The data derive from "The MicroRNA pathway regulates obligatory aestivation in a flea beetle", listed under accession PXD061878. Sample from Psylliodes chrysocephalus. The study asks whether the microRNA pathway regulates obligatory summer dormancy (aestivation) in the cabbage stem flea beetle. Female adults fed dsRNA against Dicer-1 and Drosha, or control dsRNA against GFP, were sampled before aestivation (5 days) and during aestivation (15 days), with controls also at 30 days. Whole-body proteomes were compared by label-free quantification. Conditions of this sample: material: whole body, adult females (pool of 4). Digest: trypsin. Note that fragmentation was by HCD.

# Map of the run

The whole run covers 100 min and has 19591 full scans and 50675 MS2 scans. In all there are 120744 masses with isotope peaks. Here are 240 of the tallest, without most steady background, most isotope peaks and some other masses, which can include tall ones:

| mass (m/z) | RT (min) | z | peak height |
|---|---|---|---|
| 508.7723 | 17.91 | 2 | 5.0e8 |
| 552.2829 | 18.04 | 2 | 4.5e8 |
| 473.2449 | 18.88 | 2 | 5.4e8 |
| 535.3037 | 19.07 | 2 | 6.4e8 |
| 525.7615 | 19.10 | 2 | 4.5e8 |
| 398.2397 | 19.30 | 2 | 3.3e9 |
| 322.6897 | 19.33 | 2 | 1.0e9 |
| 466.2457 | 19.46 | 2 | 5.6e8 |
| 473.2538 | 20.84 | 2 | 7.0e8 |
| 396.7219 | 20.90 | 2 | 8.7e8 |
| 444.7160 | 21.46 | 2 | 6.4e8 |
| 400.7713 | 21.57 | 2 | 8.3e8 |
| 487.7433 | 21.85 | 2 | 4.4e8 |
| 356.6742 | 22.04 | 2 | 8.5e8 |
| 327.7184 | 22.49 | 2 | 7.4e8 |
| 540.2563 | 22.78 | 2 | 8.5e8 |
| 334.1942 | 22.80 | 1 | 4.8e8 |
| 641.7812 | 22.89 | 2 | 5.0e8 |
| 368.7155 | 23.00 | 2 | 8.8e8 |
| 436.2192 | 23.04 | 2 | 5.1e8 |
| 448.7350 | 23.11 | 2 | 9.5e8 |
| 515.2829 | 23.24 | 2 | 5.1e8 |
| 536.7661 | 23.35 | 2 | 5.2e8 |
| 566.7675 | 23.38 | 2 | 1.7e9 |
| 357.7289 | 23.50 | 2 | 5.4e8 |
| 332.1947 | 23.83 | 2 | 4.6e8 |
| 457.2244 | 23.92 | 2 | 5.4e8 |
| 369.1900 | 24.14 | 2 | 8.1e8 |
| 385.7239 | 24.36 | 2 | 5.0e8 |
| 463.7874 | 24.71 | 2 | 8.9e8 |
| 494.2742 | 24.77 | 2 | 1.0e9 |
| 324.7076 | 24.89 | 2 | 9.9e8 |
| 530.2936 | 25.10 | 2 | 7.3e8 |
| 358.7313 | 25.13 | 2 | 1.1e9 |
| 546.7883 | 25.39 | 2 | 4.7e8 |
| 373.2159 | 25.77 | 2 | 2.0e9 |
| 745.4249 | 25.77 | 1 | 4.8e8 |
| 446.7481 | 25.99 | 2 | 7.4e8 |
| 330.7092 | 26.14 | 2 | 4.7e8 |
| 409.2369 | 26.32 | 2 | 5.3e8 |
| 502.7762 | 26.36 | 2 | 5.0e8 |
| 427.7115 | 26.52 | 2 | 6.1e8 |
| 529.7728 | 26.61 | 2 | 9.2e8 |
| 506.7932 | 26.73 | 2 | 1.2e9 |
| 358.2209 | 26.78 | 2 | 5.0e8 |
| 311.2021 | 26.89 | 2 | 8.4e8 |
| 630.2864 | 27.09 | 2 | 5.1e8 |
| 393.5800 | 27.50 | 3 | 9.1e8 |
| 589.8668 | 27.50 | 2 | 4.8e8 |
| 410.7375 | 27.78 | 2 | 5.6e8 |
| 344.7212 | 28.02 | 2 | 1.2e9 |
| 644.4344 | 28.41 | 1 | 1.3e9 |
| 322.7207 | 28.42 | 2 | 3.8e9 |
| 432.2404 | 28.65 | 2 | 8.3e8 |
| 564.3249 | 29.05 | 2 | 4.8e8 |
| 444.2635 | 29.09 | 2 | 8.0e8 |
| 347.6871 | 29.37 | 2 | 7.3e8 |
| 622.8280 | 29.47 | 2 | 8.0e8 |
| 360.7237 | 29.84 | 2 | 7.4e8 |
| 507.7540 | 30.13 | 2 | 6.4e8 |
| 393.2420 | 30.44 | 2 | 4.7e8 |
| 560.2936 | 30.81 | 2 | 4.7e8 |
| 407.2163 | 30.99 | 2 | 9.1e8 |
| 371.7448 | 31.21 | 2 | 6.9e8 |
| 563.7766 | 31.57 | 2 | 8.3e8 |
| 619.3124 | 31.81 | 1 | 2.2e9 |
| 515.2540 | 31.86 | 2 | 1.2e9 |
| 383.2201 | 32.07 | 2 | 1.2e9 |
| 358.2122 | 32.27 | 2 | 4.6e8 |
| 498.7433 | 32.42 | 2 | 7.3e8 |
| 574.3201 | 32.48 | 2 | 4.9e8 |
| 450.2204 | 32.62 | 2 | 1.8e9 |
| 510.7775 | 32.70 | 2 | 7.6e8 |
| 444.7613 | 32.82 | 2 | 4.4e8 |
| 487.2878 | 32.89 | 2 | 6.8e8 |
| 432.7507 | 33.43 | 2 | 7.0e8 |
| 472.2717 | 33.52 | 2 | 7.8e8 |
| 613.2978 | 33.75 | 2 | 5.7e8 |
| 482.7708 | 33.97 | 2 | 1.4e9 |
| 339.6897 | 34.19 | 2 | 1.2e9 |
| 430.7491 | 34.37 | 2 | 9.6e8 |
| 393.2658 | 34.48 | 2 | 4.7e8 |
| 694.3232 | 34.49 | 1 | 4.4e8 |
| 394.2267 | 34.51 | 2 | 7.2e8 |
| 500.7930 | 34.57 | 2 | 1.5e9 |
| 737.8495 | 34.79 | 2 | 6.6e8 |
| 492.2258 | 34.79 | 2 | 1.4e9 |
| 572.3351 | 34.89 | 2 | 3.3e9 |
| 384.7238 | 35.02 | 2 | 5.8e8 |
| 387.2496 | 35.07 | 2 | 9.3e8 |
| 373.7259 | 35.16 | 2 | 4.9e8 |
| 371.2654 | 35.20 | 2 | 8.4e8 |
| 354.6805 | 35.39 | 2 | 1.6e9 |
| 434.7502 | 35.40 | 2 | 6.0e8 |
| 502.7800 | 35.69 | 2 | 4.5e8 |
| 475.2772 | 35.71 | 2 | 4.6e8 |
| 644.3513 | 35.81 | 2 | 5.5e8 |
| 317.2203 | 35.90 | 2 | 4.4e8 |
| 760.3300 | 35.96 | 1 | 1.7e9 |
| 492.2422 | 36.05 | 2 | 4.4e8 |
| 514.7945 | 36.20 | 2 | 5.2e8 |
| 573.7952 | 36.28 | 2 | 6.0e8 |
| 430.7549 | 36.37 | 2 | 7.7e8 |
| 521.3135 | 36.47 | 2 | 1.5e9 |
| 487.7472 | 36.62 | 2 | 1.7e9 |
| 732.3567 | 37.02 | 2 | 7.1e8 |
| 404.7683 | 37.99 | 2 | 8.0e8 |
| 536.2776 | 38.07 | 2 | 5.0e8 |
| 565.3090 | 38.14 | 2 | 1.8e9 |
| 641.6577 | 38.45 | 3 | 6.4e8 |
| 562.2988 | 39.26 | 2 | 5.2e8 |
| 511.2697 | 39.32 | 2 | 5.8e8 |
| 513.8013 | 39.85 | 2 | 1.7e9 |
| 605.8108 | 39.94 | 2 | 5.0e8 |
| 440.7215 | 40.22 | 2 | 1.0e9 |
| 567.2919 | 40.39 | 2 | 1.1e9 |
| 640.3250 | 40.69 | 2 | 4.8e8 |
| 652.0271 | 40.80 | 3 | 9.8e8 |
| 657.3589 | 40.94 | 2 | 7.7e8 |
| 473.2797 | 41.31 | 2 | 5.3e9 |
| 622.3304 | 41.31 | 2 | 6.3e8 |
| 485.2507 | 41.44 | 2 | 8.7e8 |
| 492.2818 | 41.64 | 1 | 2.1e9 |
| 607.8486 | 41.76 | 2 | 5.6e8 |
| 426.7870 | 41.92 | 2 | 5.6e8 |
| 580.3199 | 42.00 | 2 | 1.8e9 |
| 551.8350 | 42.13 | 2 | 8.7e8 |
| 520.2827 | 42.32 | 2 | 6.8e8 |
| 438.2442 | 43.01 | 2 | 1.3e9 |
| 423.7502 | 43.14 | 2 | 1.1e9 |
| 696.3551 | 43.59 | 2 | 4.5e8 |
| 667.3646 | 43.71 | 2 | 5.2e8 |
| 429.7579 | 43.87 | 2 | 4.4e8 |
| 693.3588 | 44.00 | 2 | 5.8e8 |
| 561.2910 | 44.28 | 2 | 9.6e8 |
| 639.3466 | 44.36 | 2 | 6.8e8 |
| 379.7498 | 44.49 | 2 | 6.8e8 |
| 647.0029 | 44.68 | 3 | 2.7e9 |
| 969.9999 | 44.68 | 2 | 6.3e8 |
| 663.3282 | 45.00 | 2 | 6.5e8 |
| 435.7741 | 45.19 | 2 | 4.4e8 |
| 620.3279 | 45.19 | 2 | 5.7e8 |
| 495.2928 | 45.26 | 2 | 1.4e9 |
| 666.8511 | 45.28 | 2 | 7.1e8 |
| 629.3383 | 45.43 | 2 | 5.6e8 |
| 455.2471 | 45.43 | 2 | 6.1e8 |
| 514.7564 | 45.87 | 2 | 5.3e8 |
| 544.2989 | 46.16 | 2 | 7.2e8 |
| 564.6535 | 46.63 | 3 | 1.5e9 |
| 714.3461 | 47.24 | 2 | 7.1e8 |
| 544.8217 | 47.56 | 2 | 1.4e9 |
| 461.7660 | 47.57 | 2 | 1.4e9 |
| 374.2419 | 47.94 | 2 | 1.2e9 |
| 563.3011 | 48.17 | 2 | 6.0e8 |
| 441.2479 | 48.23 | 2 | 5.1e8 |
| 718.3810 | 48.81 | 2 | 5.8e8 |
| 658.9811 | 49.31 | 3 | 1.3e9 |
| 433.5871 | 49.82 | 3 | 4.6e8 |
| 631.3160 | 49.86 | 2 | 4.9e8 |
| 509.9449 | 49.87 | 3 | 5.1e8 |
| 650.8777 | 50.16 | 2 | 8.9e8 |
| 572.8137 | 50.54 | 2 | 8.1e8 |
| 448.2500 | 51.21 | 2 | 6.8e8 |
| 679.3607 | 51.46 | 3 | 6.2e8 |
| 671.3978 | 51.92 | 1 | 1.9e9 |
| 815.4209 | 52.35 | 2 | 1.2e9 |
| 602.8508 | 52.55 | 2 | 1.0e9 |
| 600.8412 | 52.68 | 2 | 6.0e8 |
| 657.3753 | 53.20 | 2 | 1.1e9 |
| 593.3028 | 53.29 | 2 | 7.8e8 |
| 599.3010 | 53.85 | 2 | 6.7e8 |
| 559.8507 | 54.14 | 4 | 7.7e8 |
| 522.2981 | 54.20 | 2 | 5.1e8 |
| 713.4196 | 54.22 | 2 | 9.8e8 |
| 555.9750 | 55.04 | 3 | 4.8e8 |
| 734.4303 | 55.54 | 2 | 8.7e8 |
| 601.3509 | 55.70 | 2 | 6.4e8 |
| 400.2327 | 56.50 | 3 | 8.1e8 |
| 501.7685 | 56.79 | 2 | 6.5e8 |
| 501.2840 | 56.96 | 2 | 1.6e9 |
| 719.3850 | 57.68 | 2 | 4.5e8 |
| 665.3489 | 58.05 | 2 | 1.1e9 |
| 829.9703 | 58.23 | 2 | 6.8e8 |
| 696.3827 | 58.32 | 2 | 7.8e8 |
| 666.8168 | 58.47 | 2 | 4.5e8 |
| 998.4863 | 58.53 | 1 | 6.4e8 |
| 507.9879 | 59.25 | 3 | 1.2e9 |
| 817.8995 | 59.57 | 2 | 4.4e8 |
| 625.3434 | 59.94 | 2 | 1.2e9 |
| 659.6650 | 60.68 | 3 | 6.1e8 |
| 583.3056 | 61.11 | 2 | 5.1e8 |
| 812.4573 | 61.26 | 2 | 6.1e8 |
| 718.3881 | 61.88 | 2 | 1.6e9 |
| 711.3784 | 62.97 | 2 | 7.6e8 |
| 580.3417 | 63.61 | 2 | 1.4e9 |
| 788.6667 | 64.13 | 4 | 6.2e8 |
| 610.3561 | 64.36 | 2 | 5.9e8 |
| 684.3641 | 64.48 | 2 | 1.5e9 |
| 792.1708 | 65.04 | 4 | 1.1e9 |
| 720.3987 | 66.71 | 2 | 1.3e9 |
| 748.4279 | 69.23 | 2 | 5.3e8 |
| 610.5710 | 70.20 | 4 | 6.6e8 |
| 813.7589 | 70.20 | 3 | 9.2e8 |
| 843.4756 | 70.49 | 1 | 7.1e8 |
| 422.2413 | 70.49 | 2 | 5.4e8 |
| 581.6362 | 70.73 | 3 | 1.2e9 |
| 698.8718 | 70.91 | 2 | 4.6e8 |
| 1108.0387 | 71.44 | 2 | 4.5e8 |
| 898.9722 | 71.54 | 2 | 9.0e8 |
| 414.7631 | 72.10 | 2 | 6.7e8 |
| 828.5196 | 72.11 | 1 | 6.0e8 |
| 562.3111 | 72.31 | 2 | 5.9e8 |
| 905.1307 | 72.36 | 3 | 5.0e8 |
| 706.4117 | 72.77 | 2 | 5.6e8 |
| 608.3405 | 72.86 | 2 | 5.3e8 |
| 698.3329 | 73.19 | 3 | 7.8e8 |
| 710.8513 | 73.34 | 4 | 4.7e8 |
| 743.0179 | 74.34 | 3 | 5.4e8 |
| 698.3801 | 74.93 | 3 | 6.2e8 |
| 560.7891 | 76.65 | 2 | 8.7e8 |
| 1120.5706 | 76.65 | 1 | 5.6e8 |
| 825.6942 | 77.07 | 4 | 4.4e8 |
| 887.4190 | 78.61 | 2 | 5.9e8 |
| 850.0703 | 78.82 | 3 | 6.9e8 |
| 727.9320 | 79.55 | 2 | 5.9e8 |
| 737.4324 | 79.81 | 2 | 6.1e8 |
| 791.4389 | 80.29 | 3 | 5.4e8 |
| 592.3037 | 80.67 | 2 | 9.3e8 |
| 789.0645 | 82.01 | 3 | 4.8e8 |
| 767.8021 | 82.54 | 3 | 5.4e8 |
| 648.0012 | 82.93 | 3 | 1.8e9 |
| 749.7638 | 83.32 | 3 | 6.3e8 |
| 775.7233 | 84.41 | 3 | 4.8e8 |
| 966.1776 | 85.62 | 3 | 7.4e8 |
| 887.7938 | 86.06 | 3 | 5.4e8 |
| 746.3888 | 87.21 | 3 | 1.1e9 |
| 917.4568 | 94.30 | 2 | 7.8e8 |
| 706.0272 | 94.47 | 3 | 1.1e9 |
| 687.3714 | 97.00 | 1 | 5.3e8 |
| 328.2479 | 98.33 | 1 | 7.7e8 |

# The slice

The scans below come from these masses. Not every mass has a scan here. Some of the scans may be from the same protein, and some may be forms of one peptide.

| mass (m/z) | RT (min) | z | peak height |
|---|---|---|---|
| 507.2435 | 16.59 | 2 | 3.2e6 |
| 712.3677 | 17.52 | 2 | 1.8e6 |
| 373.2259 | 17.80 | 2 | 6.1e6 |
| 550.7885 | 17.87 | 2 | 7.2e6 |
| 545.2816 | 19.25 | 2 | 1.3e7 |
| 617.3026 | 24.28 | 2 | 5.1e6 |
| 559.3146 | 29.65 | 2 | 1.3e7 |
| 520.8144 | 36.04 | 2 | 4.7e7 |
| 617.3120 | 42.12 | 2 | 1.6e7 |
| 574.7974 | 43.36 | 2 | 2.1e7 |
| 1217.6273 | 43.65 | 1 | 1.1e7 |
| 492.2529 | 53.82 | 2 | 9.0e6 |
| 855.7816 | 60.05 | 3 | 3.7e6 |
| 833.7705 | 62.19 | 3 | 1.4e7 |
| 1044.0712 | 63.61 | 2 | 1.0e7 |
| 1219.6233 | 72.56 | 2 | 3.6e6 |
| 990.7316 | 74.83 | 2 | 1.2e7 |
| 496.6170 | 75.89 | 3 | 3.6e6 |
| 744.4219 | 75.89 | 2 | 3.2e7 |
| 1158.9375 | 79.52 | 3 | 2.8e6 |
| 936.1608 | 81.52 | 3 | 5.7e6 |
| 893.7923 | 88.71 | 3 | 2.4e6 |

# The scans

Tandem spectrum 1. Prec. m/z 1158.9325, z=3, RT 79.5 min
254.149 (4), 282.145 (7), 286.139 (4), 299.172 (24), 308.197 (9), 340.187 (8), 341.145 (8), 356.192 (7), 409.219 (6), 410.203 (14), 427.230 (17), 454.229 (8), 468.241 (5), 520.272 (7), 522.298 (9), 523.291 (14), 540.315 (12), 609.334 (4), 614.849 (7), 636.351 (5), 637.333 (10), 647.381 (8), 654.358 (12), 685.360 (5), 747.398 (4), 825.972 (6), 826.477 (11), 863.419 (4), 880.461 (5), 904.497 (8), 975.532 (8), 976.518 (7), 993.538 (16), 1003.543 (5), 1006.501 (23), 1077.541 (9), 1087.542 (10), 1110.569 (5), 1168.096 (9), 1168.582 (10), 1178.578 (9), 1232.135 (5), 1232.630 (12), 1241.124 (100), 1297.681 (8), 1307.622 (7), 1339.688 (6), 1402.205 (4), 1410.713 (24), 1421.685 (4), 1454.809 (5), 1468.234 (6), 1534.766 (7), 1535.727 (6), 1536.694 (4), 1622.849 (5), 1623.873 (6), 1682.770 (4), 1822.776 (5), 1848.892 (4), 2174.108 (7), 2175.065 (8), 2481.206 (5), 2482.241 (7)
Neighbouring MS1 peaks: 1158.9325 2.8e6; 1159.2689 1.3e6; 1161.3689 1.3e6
Annotation:
1241.12 → y22++
299.17 → b3
1410.71 → y25++
1006.50 → y8
427.23 → b4
993.54 → b9
523.29 → b5-NH3
410.20 → b4-NH3
1232.63 → y22-NH3++
654.36 → b6
540.32 → b5
637.33 → b6-NH3
1087.54 → y19++
522.30 → y4
1178.58 → y10
1077.54 → y9
308.20 → int(LPP)
454.23 → int(INPE)
340.19 → int(PEL)
975.53 → b9-H2O
341.15 → int(NPE)
647.38 → int(PELPPL)
1297.68 → y23++
976.52 → b9-NH3
282.15 → b3-NH3
356.19 → int(QIN)
2174.11 → y19
1307.62 → y11
1534.77 → y13
409.22 → b4-H2O
1468.23 → b27-NH3++
1232.14 → y22-H2O++
880.46 → b8
636.35 → b6-H2O
685.36 → y5
1402.21 → y25-NH3++
1848.89 → y16
863.42 → b8-NH3
Assignment: QAVQINPELPPLPDINSLNLETAPSHYFIDK as its M+1 isotope
Match confidence: 99%

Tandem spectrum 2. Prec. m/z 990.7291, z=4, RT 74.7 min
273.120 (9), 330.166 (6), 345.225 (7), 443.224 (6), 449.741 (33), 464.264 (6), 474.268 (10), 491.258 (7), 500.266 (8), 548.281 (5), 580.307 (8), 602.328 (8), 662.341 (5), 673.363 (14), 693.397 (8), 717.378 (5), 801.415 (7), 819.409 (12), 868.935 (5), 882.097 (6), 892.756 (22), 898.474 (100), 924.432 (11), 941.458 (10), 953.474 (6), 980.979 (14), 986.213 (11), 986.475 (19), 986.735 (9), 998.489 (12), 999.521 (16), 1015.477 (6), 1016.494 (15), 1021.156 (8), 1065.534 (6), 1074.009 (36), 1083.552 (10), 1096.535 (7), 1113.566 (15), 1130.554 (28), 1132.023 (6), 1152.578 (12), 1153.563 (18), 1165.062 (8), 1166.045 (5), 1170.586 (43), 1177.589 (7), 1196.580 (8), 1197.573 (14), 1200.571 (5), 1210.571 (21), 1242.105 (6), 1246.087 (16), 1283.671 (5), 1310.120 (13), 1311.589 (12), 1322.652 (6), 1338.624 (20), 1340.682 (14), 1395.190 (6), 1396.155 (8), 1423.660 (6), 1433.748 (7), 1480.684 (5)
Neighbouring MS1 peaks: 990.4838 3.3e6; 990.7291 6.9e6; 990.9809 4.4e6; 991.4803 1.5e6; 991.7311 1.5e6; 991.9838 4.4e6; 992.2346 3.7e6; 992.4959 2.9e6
Annotation:
898.47 → y8
1170.59 → y11
1074.01 → b19++
449.74 → y8++
1130.55 → b20++
892.76 → b24+++
1210.57 → b21++
1338.62 → b24++
1153.56 → y11-NH3
999.52 → y9
1246.09 → b22++
1016.49 → b18++
1113.57 → y10
1340.68 → y13
980.98 → b17++
673.36 → y6
1310.12 → b23++
1311.59 → b11
1152.58 → y11-H2O
986.21 → prec-NH3++++
924.43 → b16++
474.27 → y4
273.12 → int(GNT)
580.31 → b5
602.33 → y5
1021.16 → b28+++
500.27 → y9++
693.40 → b6
345.23 → y3
491.26 → y9-H2O++
801.42 → y7
1096.54 → y10-NH3
1423.66 → b26++
330.17 → b3
1480.68 → b27++
548.28 → y10-H2O++
662.34 → y13-NH3++
1283.67 → y12
Assignment: SEILHLC(+57.02)DEVDGLTHQLADLC(+57.02)AQGLGNTPQAQEVAR as its M+1 isotope
Match confidence: 99%

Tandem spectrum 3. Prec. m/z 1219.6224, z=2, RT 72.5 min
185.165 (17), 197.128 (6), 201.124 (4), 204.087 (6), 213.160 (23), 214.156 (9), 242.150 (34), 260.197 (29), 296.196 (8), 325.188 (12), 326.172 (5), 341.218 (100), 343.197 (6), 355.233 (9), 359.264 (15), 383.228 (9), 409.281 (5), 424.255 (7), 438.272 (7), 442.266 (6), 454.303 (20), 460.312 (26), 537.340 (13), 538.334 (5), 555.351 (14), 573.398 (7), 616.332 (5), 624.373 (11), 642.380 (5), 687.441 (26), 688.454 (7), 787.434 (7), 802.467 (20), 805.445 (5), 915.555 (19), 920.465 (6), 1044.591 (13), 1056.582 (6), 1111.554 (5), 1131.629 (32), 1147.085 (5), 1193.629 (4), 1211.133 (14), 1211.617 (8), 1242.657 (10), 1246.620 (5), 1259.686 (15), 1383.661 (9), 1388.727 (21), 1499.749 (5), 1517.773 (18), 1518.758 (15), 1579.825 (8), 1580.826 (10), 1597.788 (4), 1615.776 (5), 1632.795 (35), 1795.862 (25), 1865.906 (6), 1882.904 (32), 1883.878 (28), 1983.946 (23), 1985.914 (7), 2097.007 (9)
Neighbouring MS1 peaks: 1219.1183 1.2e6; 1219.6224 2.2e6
Annotation:
341.22 → b3
1632.80 → y14
242.15 → int(LQ)
1131.63 → y10
1882.90 → y16
260.20 → y2
460.31 → y4
687.44 → y6
1795.86 → y15
1983.95 → y17
213.16 → b2
1388.73 → y12
454.30 → b4
802.47 → y7
915.56 → y8
1517.77 → y13
185.17 → a2
1259.69 → y11
359.26 → y3
555.35 → b5
1044.59 → y9
537.34 → b5-H2O
325.19 → int(QLT-H2O)
624.37 → b6-H2O
1242.66 → y11-NH3
214.16 → int(LQ-CO)
2097.01 → y18
355.23 → int(LQL)
573.40 → y5
787.43 → b7-H2O
343.20 → int(QLT)
920.47 → b8
1499.75 → y13-H2O
642.38 → b6
805.45 → b7
1615.78 → y14-NH3
201.12 → int(TV)
Assignment: VLQLTSYDEEQSELDNLTVLK as its M+1 isotope
Match confidence: 99%

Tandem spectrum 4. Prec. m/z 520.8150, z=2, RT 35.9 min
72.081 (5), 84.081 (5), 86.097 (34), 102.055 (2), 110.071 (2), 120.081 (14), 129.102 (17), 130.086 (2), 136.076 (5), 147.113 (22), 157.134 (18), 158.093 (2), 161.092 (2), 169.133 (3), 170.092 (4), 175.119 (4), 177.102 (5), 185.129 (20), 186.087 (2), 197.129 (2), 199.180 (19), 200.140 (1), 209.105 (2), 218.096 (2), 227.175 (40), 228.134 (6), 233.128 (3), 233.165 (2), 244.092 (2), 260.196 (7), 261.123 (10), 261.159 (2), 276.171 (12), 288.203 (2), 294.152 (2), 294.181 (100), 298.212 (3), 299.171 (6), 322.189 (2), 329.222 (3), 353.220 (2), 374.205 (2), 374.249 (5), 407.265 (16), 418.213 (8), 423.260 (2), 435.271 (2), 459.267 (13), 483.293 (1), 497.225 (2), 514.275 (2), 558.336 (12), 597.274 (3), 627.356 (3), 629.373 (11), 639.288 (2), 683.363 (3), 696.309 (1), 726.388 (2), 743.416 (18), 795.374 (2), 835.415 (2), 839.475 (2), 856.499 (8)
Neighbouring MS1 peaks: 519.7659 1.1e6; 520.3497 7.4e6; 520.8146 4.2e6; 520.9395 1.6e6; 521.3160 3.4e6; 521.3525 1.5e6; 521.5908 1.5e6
Annotation:
86.10 → imm. L/I
185.13 → b2
743.42 → y7
157.13 → a2
459.27 → y4
558.34 → y5
629.37 → y6
856.50 → y8
299.17 → int(LNA)
228.13 → int(AVG)
72.08 → imm. V
175.12 → y1
298.21 → b3
839.48 → y8-NH3
158.09 → y1-NH3
726.39 → y7-NH3
288.20 → y2
483.29 → b5
Assignment: ALLNAVGNIR
Match confidence: 99%

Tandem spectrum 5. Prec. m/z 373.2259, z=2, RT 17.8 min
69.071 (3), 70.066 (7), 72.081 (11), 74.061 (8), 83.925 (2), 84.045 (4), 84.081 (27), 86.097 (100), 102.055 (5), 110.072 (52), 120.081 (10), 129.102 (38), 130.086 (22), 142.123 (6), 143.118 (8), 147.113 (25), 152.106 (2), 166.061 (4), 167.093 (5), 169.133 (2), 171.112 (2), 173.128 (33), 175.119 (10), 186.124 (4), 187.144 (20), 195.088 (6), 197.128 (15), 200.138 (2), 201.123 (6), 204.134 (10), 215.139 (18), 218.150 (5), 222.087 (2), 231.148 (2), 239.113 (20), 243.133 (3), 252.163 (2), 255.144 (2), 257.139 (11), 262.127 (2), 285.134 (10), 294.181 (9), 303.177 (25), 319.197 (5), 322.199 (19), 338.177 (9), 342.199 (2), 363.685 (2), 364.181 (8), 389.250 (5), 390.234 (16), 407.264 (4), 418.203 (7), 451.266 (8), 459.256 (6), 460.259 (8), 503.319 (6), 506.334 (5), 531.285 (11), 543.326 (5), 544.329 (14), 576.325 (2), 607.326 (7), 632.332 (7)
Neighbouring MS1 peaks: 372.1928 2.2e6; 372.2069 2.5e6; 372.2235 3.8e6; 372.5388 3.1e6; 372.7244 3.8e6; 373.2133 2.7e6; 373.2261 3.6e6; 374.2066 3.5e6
Annotation:
86.10 → imm. L/I
129.10 → y1-H2O
84.08 → imm. K-NH3
147.11 → y1
130.09 → y1-NH3
215.14 → a2
390.23 → y4
74.06 → imm. T
503.32 → y5
201.12 → y2-NH3
102.06 → a1
319.20 → y3
218.15 → y2
84.05 → imm. E-H2O
243.13 → b2
200.14 → y2-H2O
252.16 → y5++
Assignment: ELIATAK
Match confidence: 98%

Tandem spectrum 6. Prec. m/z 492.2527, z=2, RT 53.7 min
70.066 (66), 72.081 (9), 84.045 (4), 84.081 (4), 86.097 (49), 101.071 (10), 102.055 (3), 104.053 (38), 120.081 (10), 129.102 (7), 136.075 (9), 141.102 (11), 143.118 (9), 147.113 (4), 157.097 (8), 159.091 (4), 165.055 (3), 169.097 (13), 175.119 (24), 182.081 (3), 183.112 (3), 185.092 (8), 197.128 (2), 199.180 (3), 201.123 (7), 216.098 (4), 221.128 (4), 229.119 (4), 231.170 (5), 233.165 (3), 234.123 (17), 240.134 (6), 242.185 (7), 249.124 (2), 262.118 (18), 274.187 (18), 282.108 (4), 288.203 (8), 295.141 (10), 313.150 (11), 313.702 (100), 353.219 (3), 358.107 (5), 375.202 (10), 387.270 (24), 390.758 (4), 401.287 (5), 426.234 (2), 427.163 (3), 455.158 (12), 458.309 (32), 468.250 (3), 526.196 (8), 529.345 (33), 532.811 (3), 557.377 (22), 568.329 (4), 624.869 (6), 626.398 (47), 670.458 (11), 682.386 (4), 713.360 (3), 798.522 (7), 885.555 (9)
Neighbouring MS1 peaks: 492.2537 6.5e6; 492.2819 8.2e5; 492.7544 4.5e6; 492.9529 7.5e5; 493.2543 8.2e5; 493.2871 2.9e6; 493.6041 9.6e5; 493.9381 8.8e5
Annotation:
313.70 → y6++
70.07 → imm. P
86.10 → imm. L/I
626.40 → y6
104.05 → imm. M
529.35 → y5
458.31 → y4
387.27 → y3
175.12 → y1
274.19 → y2
169.10 → int(PA)
455.16 → b4
141.10 → int(PA-CO)
101.07 → imm. Q
72.08 → imm. V
526.20 → b5
240.13 → int(PAA)
358.11 → b3
84.05 → a1
427.16 → a4
353.22 → int(PAAL)
Assignment: (-17.03)-QDMPAALVR
Match confidence: 99%

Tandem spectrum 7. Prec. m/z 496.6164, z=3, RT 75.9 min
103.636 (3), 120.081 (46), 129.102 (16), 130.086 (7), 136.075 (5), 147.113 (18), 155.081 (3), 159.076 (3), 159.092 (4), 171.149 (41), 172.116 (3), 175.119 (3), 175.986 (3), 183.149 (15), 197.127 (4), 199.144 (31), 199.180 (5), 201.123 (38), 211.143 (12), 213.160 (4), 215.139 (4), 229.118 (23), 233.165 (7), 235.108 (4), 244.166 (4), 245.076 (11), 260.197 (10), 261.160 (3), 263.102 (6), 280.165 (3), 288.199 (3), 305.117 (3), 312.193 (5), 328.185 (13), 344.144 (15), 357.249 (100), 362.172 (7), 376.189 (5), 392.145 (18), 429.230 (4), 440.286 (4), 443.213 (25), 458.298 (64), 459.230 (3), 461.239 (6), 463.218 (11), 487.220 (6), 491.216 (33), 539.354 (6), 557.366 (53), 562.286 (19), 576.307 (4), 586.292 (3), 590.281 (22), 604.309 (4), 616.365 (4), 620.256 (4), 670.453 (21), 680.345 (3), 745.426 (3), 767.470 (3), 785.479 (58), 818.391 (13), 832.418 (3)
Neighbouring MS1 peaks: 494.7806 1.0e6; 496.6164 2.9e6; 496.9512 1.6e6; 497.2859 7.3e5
Annotation:
357.25 → y3
458.30 → y4
785.48 → y7
557.37 → y5
120.08 → imm. F
171.15 → a2
201.12 → int(VT)
491.22 → int(VEDF)
199.14 → b2
443.21 → b4
229.12 → int(VE)
590.28 → b5
670.45 → y6
562.29 → a5
392.15 → int(EDF)
147.11 → y1
129.10 → y1-H2O
183.15 → int(PL-CO)
344.14 → int(VED)
818.39 → b7
328.19 → b3
211.14 → int(PL)
245.08 → int(ED)
260.20 → y2
233.17 → int(FI-CO)
130.09 → y1-NH3
263.10 → int(DF)
539.35 → y5-H2O
312.19 → int(TPL)
376.19 → int(DFI)
235.11 → int(DF-CO)
440.29 → y4-H2O
213.16 → int(IV)
261.16 → int(FI)
767.47 → y7-H2O
Assignment: VVEDFIDIVTPLK
Match confidence: 99%

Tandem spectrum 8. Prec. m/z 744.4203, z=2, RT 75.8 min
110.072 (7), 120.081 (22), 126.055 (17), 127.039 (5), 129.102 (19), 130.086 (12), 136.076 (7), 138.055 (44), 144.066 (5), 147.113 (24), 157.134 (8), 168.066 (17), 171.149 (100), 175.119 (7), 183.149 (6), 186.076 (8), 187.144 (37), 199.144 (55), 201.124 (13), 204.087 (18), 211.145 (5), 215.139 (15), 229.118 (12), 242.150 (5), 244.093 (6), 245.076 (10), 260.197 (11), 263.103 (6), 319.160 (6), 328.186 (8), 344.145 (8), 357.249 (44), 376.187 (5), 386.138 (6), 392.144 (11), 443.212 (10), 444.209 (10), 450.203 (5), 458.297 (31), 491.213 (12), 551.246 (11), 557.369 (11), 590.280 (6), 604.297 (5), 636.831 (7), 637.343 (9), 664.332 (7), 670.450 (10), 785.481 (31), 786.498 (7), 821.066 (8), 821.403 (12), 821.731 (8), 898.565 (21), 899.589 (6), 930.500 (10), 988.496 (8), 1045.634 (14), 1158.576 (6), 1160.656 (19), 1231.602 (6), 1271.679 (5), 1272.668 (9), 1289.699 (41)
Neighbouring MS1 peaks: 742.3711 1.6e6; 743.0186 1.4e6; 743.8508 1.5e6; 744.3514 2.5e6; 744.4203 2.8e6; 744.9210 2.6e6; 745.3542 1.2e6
Same neutral mass as scan 7, in a different charge state and at about the same time. Recurring here: that scan's b5, y1, y2, y3, y4, y5, y6 and y7.
Annotation:
171.15 → a2
199.14 → b2
357.25 → y3
1289.70 → y11
785.48 → y7
458.30 → y4
147.11 → y1
120.08 → imm. F
898.57 → y8
129.10 → y1-H2O
1160.66 → y10
1045.63 → y9
201.12 → int(VT)
229.12 → int(VE)
130.09 → y1-NH3
491.21 → int(VEDF)
260.20 → y2
392.14 → int(EDF)
557.37 → y5
245.08 → int(ED)
670.45 → y6
443.21 → b4
1272.67 → y11-NH3
344.15 → int(VED)
328.19 → b3
183.15 → int(PL-CO)
590.28 → b5
263.10 → int(DF)
376.19 → int(DFI)
211.15 → int(PL)
1271.68 → y11-H2O
Assignment: VVEDFIDIVTPLK
Match confidence: 99%

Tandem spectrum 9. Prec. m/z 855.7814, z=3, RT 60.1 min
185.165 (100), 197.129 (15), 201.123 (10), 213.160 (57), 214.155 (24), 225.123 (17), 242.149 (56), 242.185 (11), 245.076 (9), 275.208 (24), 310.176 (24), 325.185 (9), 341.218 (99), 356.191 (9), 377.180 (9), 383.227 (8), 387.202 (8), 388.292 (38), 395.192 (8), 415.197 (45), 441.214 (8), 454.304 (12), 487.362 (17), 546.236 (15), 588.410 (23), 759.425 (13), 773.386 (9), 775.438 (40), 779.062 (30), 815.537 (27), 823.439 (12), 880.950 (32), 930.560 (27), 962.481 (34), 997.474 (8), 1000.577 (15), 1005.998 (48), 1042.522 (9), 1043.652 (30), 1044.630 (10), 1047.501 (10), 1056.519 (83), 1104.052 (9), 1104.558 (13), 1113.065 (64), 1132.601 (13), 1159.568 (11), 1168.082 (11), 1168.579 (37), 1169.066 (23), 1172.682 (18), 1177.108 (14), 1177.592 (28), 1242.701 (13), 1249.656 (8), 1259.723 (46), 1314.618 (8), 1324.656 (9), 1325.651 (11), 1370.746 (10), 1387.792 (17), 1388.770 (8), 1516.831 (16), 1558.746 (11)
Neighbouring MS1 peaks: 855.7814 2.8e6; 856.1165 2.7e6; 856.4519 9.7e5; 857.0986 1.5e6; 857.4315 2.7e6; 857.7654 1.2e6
Annotation:
185.17 → a2
341.22 → b3
1056.52 → y18++
1113.07 → y19++
213.16 → b2
242.15 → int(LQ)
1006.00 → y17++
1259.72 → y11
388.29 → y3
1168.58 → y20-NH3++
962.48 → y16++
880.95 → y15++
1043.65 → y9
815.54 → y7
930.56 → y8
275.21 → y2
214.16 → int(LQ-CO)
588.41 → y5
1172.68 → y10
487.36 → y4
1387.79 → y12
1516.83 → y13
1177.11 → y20++
1104.56 → y19-NH3++
1242.70 → y11-NH3
823.44 → y14++
454.30 → b4
1168.08 → y20-H2O++
242.19 → int(LK)
1370.75 → y12-NH3
201.12 → int(TV)
245.08 → int(DE)
1104.05 → y19-H2O++
997.47 → y17-NH3++
Assignment: VLQLTSYDEEQSELDNLTVLKK
Match confidence: 99%

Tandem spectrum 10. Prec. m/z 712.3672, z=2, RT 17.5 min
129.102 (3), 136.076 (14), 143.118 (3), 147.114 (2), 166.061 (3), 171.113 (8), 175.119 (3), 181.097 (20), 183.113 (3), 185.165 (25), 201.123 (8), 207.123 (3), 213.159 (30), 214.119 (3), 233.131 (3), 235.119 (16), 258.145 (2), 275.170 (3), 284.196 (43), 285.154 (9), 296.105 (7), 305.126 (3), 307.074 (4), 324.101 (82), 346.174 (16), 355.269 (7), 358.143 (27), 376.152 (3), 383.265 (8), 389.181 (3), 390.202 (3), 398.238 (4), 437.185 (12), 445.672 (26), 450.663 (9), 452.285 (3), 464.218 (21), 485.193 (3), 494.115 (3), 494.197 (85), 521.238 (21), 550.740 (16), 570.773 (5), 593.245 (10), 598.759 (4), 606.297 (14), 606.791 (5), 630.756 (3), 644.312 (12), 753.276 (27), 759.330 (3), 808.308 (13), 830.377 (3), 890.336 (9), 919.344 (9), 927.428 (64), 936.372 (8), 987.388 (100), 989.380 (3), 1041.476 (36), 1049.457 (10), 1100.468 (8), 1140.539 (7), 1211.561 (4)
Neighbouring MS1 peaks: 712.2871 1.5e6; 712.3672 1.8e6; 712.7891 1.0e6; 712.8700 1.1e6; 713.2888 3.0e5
Annotation:
927.43 → y9
284.20 → b3
1041.48 → y10
213.16 → b2
185.17 → a2
464.22 → y9++
521.24 → y10++
606.30 → y12++
644.31 → y6
285.15 → int(AVN)
383.27 → b4
355.27 → a4
1140.54 → y11
570.77 → y11++
175.12 → y1
830.38 → y8
759.33 → y7
Assignment: LVAVNPADSHSASR
Match confidence: 99%

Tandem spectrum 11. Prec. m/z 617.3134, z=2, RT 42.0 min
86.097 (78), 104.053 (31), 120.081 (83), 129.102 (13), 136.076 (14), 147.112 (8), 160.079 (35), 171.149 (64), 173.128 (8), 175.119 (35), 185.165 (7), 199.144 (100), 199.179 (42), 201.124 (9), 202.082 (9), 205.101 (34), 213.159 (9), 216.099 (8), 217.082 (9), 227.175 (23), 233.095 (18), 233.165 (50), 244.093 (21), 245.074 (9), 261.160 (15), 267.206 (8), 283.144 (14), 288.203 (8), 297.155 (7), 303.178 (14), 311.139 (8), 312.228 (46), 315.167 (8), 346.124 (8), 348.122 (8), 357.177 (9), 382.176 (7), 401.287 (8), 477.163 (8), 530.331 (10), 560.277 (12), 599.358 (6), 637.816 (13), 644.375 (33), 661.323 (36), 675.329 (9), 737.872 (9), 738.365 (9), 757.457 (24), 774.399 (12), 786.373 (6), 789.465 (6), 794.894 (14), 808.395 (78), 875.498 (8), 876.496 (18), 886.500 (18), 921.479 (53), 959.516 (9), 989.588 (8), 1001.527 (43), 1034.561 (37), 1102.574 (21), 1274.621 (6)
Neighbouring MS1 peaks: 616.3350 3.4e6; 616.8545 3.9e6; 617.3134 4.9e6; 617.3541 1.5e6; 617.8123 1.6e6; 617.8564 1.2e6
Annotation:
86.10 → imm. L/I
1001.53 → y8
175.12 → y1
205.10 → a2
644.38 → y5
104.05 → imm. M
757.46 → y6
1102.57 → y9
233.10 → b2
886.50 → y7
530.33 → y4
357.18 → int(EIN)
346.12 → int(TDE)
288.20 → y2
477.16 → b4
348.12 → b3
401.29 → y3
Assignment: MTDEINEIIR
Match confidence: 99%
Further peaks fit a co-eluting peptide: VVILFTQEQR (2+), giving b2 199.14, y2 303.18, b3 312.23, y4 560.28, y5 661.32, y6 808.40, y7 921.48, y8 1034.56

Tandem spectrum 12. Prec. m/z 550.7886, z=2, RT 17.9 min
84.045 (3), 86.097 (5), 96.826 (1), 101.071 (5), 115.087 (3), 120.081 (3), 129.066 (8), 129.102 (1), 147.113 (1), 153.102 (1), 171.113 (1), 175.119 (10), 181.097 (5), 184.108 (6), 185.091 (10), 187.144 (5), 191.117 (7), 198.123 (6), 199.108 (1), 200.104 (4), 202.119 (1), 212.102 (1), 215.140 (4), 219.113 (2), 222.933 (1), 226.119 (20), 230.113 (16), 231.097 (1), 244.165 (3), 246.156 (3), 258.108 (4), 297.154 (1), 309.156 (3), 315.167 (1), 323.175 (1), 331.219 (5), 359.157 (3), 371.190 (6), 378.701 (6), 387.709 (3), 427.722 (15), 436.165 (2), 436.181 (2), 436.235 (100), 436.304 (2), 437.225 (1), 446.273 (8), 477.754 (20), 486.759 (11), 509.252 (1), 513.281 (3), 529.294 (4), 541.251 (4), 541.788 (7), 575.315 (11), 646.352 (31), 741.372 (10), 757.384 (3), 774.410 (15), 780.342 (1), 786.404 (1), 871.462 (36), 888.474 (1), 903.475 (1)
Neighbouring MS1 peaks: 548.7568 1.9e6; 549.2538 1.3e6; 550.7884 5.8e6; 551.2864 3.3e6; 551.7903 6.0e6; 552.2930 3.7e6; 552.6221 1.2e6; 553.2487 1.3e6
Annotation:
436.24 → y8++
871.46 → y8
646.35 → y6
226.12 → int(PQ)
477.75 → y9-H2O++
230.11 → b3
427.72 → y8-NH3++
774.41 → y7
486.76 → y9++
575.32 → y5
175.12 → y1
129.07 → b2
446.27 → y4
541.79 → prec-H2O++
378.70 → y7-H2O++
198.12 → int(PQ-CO)
101.07 → a2
86.10 → imm. L/I
181.10 → int(TP-H2O)
200.10 → int(QA)
309.16 → b4-H2O
387.71 → y7++
246.16 → y2
757.38 → y7-NH3
84.05 → imm. E-H2O
202.12 → a3
212.10 → b3-H2O
297.15 → int(PQA)
199.11 → int(TP)
315.17 → y6-NH3++
171.11 → int(TP-CO)
Assignment: GATPQAESLAR
Match confidence: 99%

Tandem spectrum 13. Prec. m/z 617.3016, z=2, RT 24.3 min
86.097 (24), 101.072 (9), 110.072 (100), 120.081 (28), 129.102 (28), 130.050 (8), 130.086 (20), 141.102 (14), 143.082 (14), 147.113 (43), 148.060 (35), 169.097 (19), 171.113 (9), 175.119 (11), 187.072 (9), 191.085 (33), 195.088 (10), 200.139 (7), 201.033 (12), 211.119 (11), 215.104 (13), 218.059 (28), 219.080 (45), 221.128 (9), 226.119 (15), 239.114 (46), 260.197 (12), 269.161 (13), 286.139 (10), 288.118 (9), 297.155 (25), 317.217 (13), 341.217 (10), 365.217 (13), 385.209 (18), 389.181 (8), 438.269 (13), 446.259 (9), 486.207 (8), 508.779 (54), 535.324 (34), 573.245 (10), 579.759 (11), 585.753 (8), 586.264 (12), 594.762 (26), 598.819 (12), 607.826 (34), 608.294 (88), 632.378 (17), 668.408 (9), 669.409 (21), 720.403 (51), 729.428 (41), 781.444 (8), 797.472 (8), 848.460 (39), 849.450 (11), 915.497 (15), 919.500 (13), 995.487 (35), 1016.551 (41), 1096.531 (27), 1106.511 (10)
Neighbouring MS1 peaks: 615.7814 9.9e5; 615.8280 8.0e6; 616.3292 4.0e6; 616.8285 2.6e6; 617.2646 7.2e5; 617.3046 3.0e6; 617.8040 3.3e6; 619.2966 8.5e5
Annotation:
110.07 → imm. H
608.29 → prec-H2O++
239.11 → b2
147.11 → y1
995.49 → y8
120.08 → imm. F
129.10 → y1-H2O
1096.53 → y9
86.10 → imm. L/I
130.09 → y1-NH3
317.22 → y3
260.20 → y2
211.12 → a2
446.26 → y4
Assignment: HTFLC(+57.02)EEGIK
Match confidence: 99%

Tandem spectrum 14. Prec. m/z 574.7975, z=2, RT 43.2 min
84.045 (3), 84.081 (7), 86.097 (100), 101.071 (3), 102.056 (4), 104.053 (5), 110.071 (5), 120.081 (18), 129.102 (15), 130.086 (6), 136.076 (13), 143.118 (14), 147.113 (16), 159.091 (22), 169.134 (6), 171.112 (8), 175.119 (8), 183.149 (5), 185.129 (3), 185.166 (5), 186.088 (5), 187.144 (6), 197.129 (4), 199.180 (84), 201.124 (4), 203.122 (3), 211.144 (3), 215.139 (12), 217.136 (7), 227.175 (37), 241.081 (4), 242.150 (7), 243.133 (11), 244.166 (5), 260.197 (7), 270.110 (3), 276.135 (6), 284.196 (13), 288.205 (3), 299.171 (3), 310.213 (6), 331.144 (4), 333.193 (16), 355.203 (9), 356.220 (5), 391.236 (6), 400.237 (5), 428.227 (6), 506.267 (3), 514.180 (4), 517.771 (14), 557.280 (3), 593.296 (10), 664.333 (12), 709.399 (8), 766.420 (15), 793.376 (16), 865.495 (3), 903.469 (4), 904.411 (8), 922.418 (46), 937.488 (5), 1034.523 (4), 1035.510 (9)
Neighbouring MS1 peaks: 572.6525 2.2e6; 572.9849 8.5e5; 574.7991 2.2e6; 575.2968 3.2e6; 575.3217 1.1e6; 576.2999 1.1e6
Annotation:
86.10 → imm. L/I
199.18 → a2
922.42 → y8
227.18 → b2
793.38 → y7
147.11 → y1
129.10 → y1-H2O
664.33 → y6
215.14 → int(LE-CO)
243.13 → int(LE)
593.30 → y5
1035.51 → y9
904.41 → y8-H2O
260.20 → y2
84.08 → imm. K-NH3
391.24 → y3
130.09 → y1-NH3
104.05 → imm. M
356.22 → b3
102.06 → imm. E
506.27 → y4
84.05 → imm. E-H2O
Assignment: LLEEASDMLK
Match confidence: 99%

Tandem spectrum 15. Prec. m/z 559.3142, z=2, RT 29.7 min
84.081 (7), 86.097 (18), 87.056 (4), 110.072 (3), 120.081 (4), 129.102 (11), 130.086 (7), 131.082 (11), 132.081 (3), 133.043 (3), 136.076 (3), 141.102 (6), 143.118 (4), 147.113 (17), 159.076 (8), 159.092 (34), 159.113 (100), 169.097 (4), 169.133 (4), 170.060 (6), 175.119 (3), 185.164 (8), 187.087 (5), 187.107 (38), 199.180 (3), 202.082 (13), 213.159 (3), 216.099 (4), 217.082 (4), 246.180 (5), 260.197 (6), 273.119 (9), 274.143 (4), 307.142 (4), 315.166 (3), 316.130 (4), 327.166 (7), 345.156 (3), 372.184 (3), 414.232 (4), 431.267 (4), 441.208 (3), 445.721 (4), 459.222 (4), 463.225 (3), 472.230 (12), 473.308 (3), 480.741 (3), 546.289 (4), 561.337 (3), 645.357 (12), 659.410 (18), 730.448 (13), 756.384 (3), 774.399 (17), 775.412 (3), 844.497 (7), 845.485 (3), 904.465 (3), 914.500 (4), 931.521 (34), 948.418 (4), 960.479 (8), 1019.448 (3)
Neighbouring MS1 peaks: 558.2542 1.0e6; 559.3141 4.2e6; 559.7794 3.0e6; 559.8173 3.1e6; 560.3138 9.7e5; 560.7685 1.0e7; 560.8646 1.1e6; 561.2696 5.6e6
Annotation:
159.11 → a2
187.11 → b2
931.52 → y9
86.10 → imm. L/I
659.41 → y6
147.11 → y1
202.08 → int(SN)
730.45 → y7
129.10 → y1-H2O
273.12 → int(SNA)
185.16 → int(LV-CO)
130.09 → y1-NH3
84.08 → imm. K-NH3
844.50 → y8
246.18 → y2
914.50 → y9-NH3
274.14 → b3
169.10 → b2-H2O
459.22 → b5
87.06 → imm. N
414.23 → y8-NH3++
315.17 → int(SNL)
213.16 → int(LV)
473.31 → y4
441.21 → b5-H2O
Assignment: SVSNAVSNLVK
Match confidence: 99%
Further peaks fit a co-eluting peptide: SAWEVDNGIK (2+), giving b2 159.08, y2 260.20, b3 345.16, y5 546.29, y6 645.36, y7 774.40, y8 960.48

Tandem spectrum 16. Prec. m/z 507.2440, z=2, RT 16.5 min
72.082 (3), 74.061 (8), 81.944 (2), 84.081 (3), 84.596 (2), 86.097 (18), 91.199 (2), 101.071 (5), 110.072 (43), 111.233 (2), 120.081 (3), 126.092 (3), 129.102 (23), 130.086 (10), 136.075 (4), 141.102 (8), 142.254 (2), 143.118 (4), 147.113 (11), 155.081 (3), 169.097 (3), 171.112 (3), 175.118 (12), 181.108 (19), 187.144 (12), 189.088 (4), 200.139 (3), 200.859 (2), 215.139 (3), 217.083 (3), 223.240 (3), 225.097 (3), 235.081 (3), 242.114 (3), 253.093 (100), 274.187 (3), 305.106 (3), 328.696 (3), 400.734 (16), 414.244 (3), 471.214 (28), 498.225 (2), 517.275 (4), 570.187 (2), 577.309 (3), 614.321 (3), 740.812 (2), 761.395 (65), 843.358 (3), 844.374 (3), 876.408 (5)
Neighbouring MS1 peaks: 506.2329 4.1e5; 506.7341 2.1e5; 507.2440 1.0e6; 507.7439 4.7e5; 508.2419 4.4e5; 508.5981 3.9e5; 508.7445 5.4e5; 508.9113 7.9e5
Annotation:
253.09 → b2
761.40 → y7
110.07 → imm. H
175.12 → y1
141.10 → int(PA-CO)
876.41 → y8
517.28 → y5
235.08 → b2-H2O
225.10 → a2
120.08 → imm. F
169.10 → int(PA)
Assignment: HDPFSSPAR
Match confidence: 90%

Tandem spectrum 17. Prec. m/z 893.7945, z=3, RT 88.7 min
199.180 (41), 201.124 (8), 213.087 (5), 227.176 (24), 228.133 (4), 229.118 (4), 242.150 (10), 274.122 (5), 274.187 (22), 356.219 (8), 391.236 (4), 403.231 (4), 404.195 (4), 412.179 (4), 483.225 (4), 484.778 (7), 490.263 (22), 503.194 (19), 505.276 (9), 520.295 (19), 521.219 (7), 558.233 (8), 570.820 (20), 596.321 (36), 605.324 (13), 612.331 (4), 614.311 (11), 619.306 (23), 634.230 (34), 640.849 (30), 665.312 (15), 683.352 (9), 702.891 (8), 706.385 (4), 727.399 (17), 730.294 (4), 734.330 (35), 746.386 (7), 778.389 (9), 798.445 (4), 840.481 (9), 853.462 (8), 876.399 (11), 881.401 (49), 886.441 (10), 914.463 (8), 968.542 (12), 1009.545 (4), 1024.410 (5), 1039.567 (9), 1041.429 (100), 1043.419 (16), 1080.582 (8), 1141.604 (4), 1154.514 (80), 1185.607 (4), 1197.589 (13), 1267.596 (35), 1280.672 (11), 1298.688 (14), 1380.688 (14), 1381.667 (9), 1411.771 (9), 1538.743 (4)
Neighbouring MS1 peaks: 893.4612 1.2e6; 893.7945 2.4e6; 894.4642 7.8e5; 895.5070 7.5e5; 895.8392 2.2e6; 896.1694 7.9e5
Annotation:
1041.43 → y8
1154.51 → y9
881.40 → y7
199.18 → a2
1267.60 → y10
734.33 → y6
227.18 → b2
619.31 → y5
490.26 → y4
274.19 → y2
727.40 → b8
1298.69 → b14
1380.69 → y11
968.54 → b10
614.31 → b7
1280.67 → b14-H2O
242.15 → int(LQ)
1411.77 → b15
1039.57 → b11
840.48 → b9
201.12 → int(EV-CO)
356.22 → b3
521.22 → y8++
1024.41 → y8-NH3
274.12 → int(LC(+57.02))
403.23 → y3
1538.74 → y13
228.13 → int(GGI)
229.12 → int(EV)
Assignment: LIEGSGGILQATSALLLC(+57.02)FDESEVR as its M+1 isotope
Match confidence: 99%

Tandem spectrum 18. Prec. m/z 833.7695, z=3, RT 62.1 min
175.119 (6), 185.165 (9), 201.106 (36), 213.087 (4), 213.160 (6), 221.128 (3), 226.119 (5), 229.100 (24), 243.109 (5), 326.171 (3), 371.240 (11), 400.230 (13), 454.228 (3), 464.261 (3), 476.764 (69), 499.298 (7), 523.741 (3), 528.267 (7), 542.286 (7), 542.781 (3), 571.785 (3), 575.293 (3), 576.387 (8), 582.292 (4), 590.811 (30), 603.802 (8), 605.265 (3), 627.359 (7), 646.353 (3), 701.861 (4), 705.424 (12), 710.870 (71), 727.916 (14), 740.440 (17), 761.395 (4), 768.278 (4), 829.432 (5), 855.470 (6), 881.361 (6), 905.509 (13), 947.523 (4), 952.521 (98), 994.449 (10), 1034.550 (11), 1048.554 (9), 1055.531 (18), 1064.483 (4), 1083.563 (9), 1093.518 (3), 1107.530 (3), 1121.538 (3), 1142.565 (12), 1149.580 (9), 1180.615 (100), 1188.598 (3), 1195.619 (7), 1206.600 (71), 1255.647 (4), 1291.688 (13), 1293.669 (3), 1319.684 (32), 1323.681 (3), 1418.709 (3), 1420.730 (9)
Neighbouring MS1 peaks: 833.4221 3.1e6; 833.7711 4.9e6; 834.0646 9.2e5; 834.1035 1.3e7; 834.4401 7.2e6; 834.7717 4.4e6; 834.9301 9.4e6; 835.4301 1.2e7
Annotation:
1180.62 → y10
952.52 → y8
1206.60 → b11
476.76 → y8++
201.11 → int(PM-CO)
1319.68 → b12
590.81 → y10++
229.10 → int(PM)
740.44 → y6
1291.69 → a12
905.51 → b8
705.42 → b6
371.24 → y3
1034.55 → b9
1149.58 → b10
185.17 → a2
1083.56 → y9
603.80 → b11++
576.39 → b5
499.30 → y4
627.36 → y5
542.29 → y9++
213.16 → b2
175.12 → y1
855.47 → y7
226.12 → int(QP)
213.09 → int(PD)
582.29 → y10-NH3++
575.29 → b10++
454.23 → int(PDLQ)
1188.60 → b11-H2O
326.17 → int(PDL)
Assignment: LVILHEEAEDGIPMPDLQQPVR
Match confidence: 99%

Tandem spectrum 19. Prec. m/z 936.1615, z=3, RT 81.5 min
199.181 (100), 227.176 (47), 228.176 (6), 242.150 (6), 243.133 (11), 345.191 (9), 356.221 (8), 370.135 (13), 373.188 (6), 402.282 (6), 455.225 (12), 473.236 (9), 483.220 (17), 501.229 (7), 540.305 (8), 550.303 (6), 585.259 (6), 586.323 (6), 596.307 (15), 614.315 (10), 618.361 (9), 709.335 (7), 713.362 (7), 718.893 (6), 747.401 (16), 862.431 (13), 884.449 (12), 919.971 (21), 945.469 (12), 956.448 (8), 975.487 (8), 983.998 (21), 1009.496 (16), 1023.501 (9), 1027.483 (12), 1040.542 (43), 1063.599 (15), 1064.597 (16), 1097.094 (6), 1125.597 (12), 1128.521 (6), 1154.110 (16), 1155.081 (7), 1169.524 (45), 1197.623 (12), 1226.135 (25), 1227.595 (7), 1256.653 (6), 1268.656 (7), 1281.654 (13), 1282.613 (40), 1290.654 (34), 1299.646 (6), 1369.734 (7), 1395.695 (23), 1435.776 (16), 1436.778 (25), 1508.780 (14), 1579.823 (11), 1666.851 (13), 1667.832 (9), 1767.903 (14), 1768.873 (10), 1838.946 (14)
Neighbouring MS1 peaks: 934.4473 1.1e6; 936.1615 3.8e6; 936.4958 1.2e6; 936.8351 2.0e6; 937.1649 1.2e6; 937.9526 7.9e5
Annotation:
199.18 → a2
227.18 → b2
1169.52 → y9
1040.54 → y18++
1282.61 → y10
1290.65 → y24++
1226.14 → y23++
1395.70 → y11
919.97 → y16++
984.00 → y17++
1009.50 → y8
747.40 → y6
1154.11 → y21++
596.31 → b7-H2O
1767.90 → y15
1508.78 → y12
1838.95 → y16
1666.85 → y14
862.43 → y7
884.45 → y15++
1197.62 → y22++
1125.60 → y20++
1579.82 → y13
243.13 → int(IE)
614.32 → b7
618.36 → y5
975.49 → y17-NH3++
356.22 → b3
402.28 → y3
586.32 → a7
242.15 → int(LQ)
1097.09 → y19++
Assignment: LIEGSGGILQATSALLLC(+57.02)FDESEVRK
Match confidence: 99%

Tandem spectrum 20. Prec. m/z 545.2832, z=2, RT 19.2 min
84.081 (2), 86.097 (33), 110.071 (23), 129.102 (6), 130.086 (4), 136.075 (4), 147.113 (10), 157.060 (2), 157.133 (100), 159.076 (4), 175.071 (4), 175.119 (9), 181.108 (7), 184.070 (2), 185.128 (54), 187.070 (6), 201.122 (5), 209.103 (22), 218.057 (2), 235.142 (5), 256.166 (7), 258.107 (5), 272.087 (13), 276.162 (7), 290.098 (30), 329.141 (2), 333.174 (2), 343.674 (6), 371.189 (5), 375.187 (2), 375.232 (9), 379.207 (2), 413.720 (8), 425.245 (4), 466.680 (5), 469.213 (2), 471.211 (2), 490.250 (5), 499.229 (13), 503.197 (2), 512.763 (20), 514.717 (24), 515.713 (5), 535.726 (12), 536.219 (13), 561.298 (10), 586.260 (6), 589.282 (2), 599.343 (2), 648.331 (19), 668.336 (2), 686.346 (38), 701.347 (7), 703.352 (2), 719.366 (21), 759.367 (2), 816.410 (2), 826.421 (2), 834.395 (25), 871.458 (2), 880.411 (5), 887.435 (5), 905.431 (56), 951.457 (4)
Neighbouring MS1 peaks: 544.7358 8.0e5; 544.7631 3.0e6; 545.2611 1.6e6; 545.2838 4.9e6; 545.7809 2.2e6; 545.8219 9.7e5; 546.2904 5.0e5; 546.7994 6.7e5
Annotation:
157.13 → a2
905.43 → y9
185.13 → b2
86.10 → imm. L/I
834.40 → y8
719.37 → y7
648.33 → y6
561.30 → y5
175.12 → y1
375.23 → y3
256.17 → b3
187.07 → int(AD)
258.11 → int(ADA)
371.19 → b4
201.12 → int(VT)
159.08 → int(AS)
Assignment: AIADASADVTR
Match confidence: 99%

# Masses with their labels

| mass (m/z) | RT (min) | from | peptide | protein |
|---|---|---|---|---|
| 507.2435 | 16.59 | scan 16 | HDPFSSPAR | Vinculin (A0A9P0G8R2) |
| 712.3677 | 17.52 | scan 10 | LVAVNPADSHSASR | Vinculin (A0A9P0G8R2) |
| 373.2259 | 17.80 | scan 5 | ELIATAK | Vinculin (A0A9P0G8R2) |
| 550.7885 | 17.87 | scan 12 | GATPQAESLAR | Vinculin (A0A9P0G8R2) |
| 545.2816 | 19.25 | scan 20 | AIADASADVTR | Vinculin (A0A9P0G8R2) |
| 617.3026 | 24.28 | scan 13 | HTFLC(+57.02)EEGIK | Vinculin (A0A9P0G8R2) |
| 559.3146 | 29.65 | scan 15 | SVSNAVSNLVK | Vinculin (A0A9P0G8R2) |
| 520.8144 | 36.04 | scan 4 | ALLNAVGNIR | Vinculin (A0A9P0G8R2) |
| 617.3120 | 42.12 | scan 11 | MTDEINEIIR | Vinculin (A0A9P0G8R2) |
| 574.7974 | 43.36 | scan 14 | LLEEASDMLK | Vinculin (A0A9P0G8R2) |
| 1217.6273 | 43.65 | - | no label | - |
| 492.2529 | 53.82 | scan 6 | (-17.03)-QDMPAALVR | Vinculin (A0A9P0G8R2) |
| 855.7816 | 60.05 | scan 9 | VLQLTSYDEEQSELDNLTVLKK | Vinculin (A0A9P0G8R2) |
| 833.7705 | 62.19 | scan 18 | LVILHEEAEDGIPMPDLQQPVR | Vinculin (A0A9P0G8R2) |
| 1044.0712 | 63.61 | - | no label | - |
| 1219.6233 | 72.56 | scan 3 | VLQLTSYDEEQSELDNLTVLK as its M+1 isotope | Vinculin (A0A9P0G8R2) |
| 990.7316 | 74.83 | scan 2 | SEILHLC(+57.02)DEVDGLTHQLADLC(+57.02)AQGLGNTPQAQEVAR as its M+1 isotope | Vinculin (A0A9P0G8R2) |
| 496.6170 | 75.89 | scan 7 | VVEDFIDIVTPLK | Vinculin (A0A9P0G8R2) |
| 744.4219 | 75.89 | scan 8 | VVEDFIDIVTPLK | Vinculin (A0A9P0G8R2) |
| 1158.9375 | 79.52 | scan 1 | QAVQINPELPPLPDINSLNLETAPSHYFIDK as its M+1 isotope | Vinculin (A0A9P0G8R2) |
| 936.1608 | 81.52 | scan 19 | LIEGSGGILQATSALLLC(+57.02)FDESEVRK | Vinculin (A0A9P0G8R2) |
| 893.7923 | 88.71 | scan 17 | LIEGSGGILQATSALLLC(+57.02)FDESEVR as its M+1 isotope | Vinculin (A0A9P0G8R2) |

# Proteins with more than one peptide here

- Scans 1, 2, 3, 4, 5, 6, 7, 8, 9, 10, 11, 12, 13, 14, 15, 16, 17, 18, 19 and 20: 19 peptides of Vinculin (PSYICH_LOCUS3225, A0A9P0G8R2). These scans cover residues 23-55, 71-79, 86-104, 107-132, 236-267, 343-353, 431-466, 487-499, 626-635, 696-709, 716-756 and 901-918 of its 1021 residues.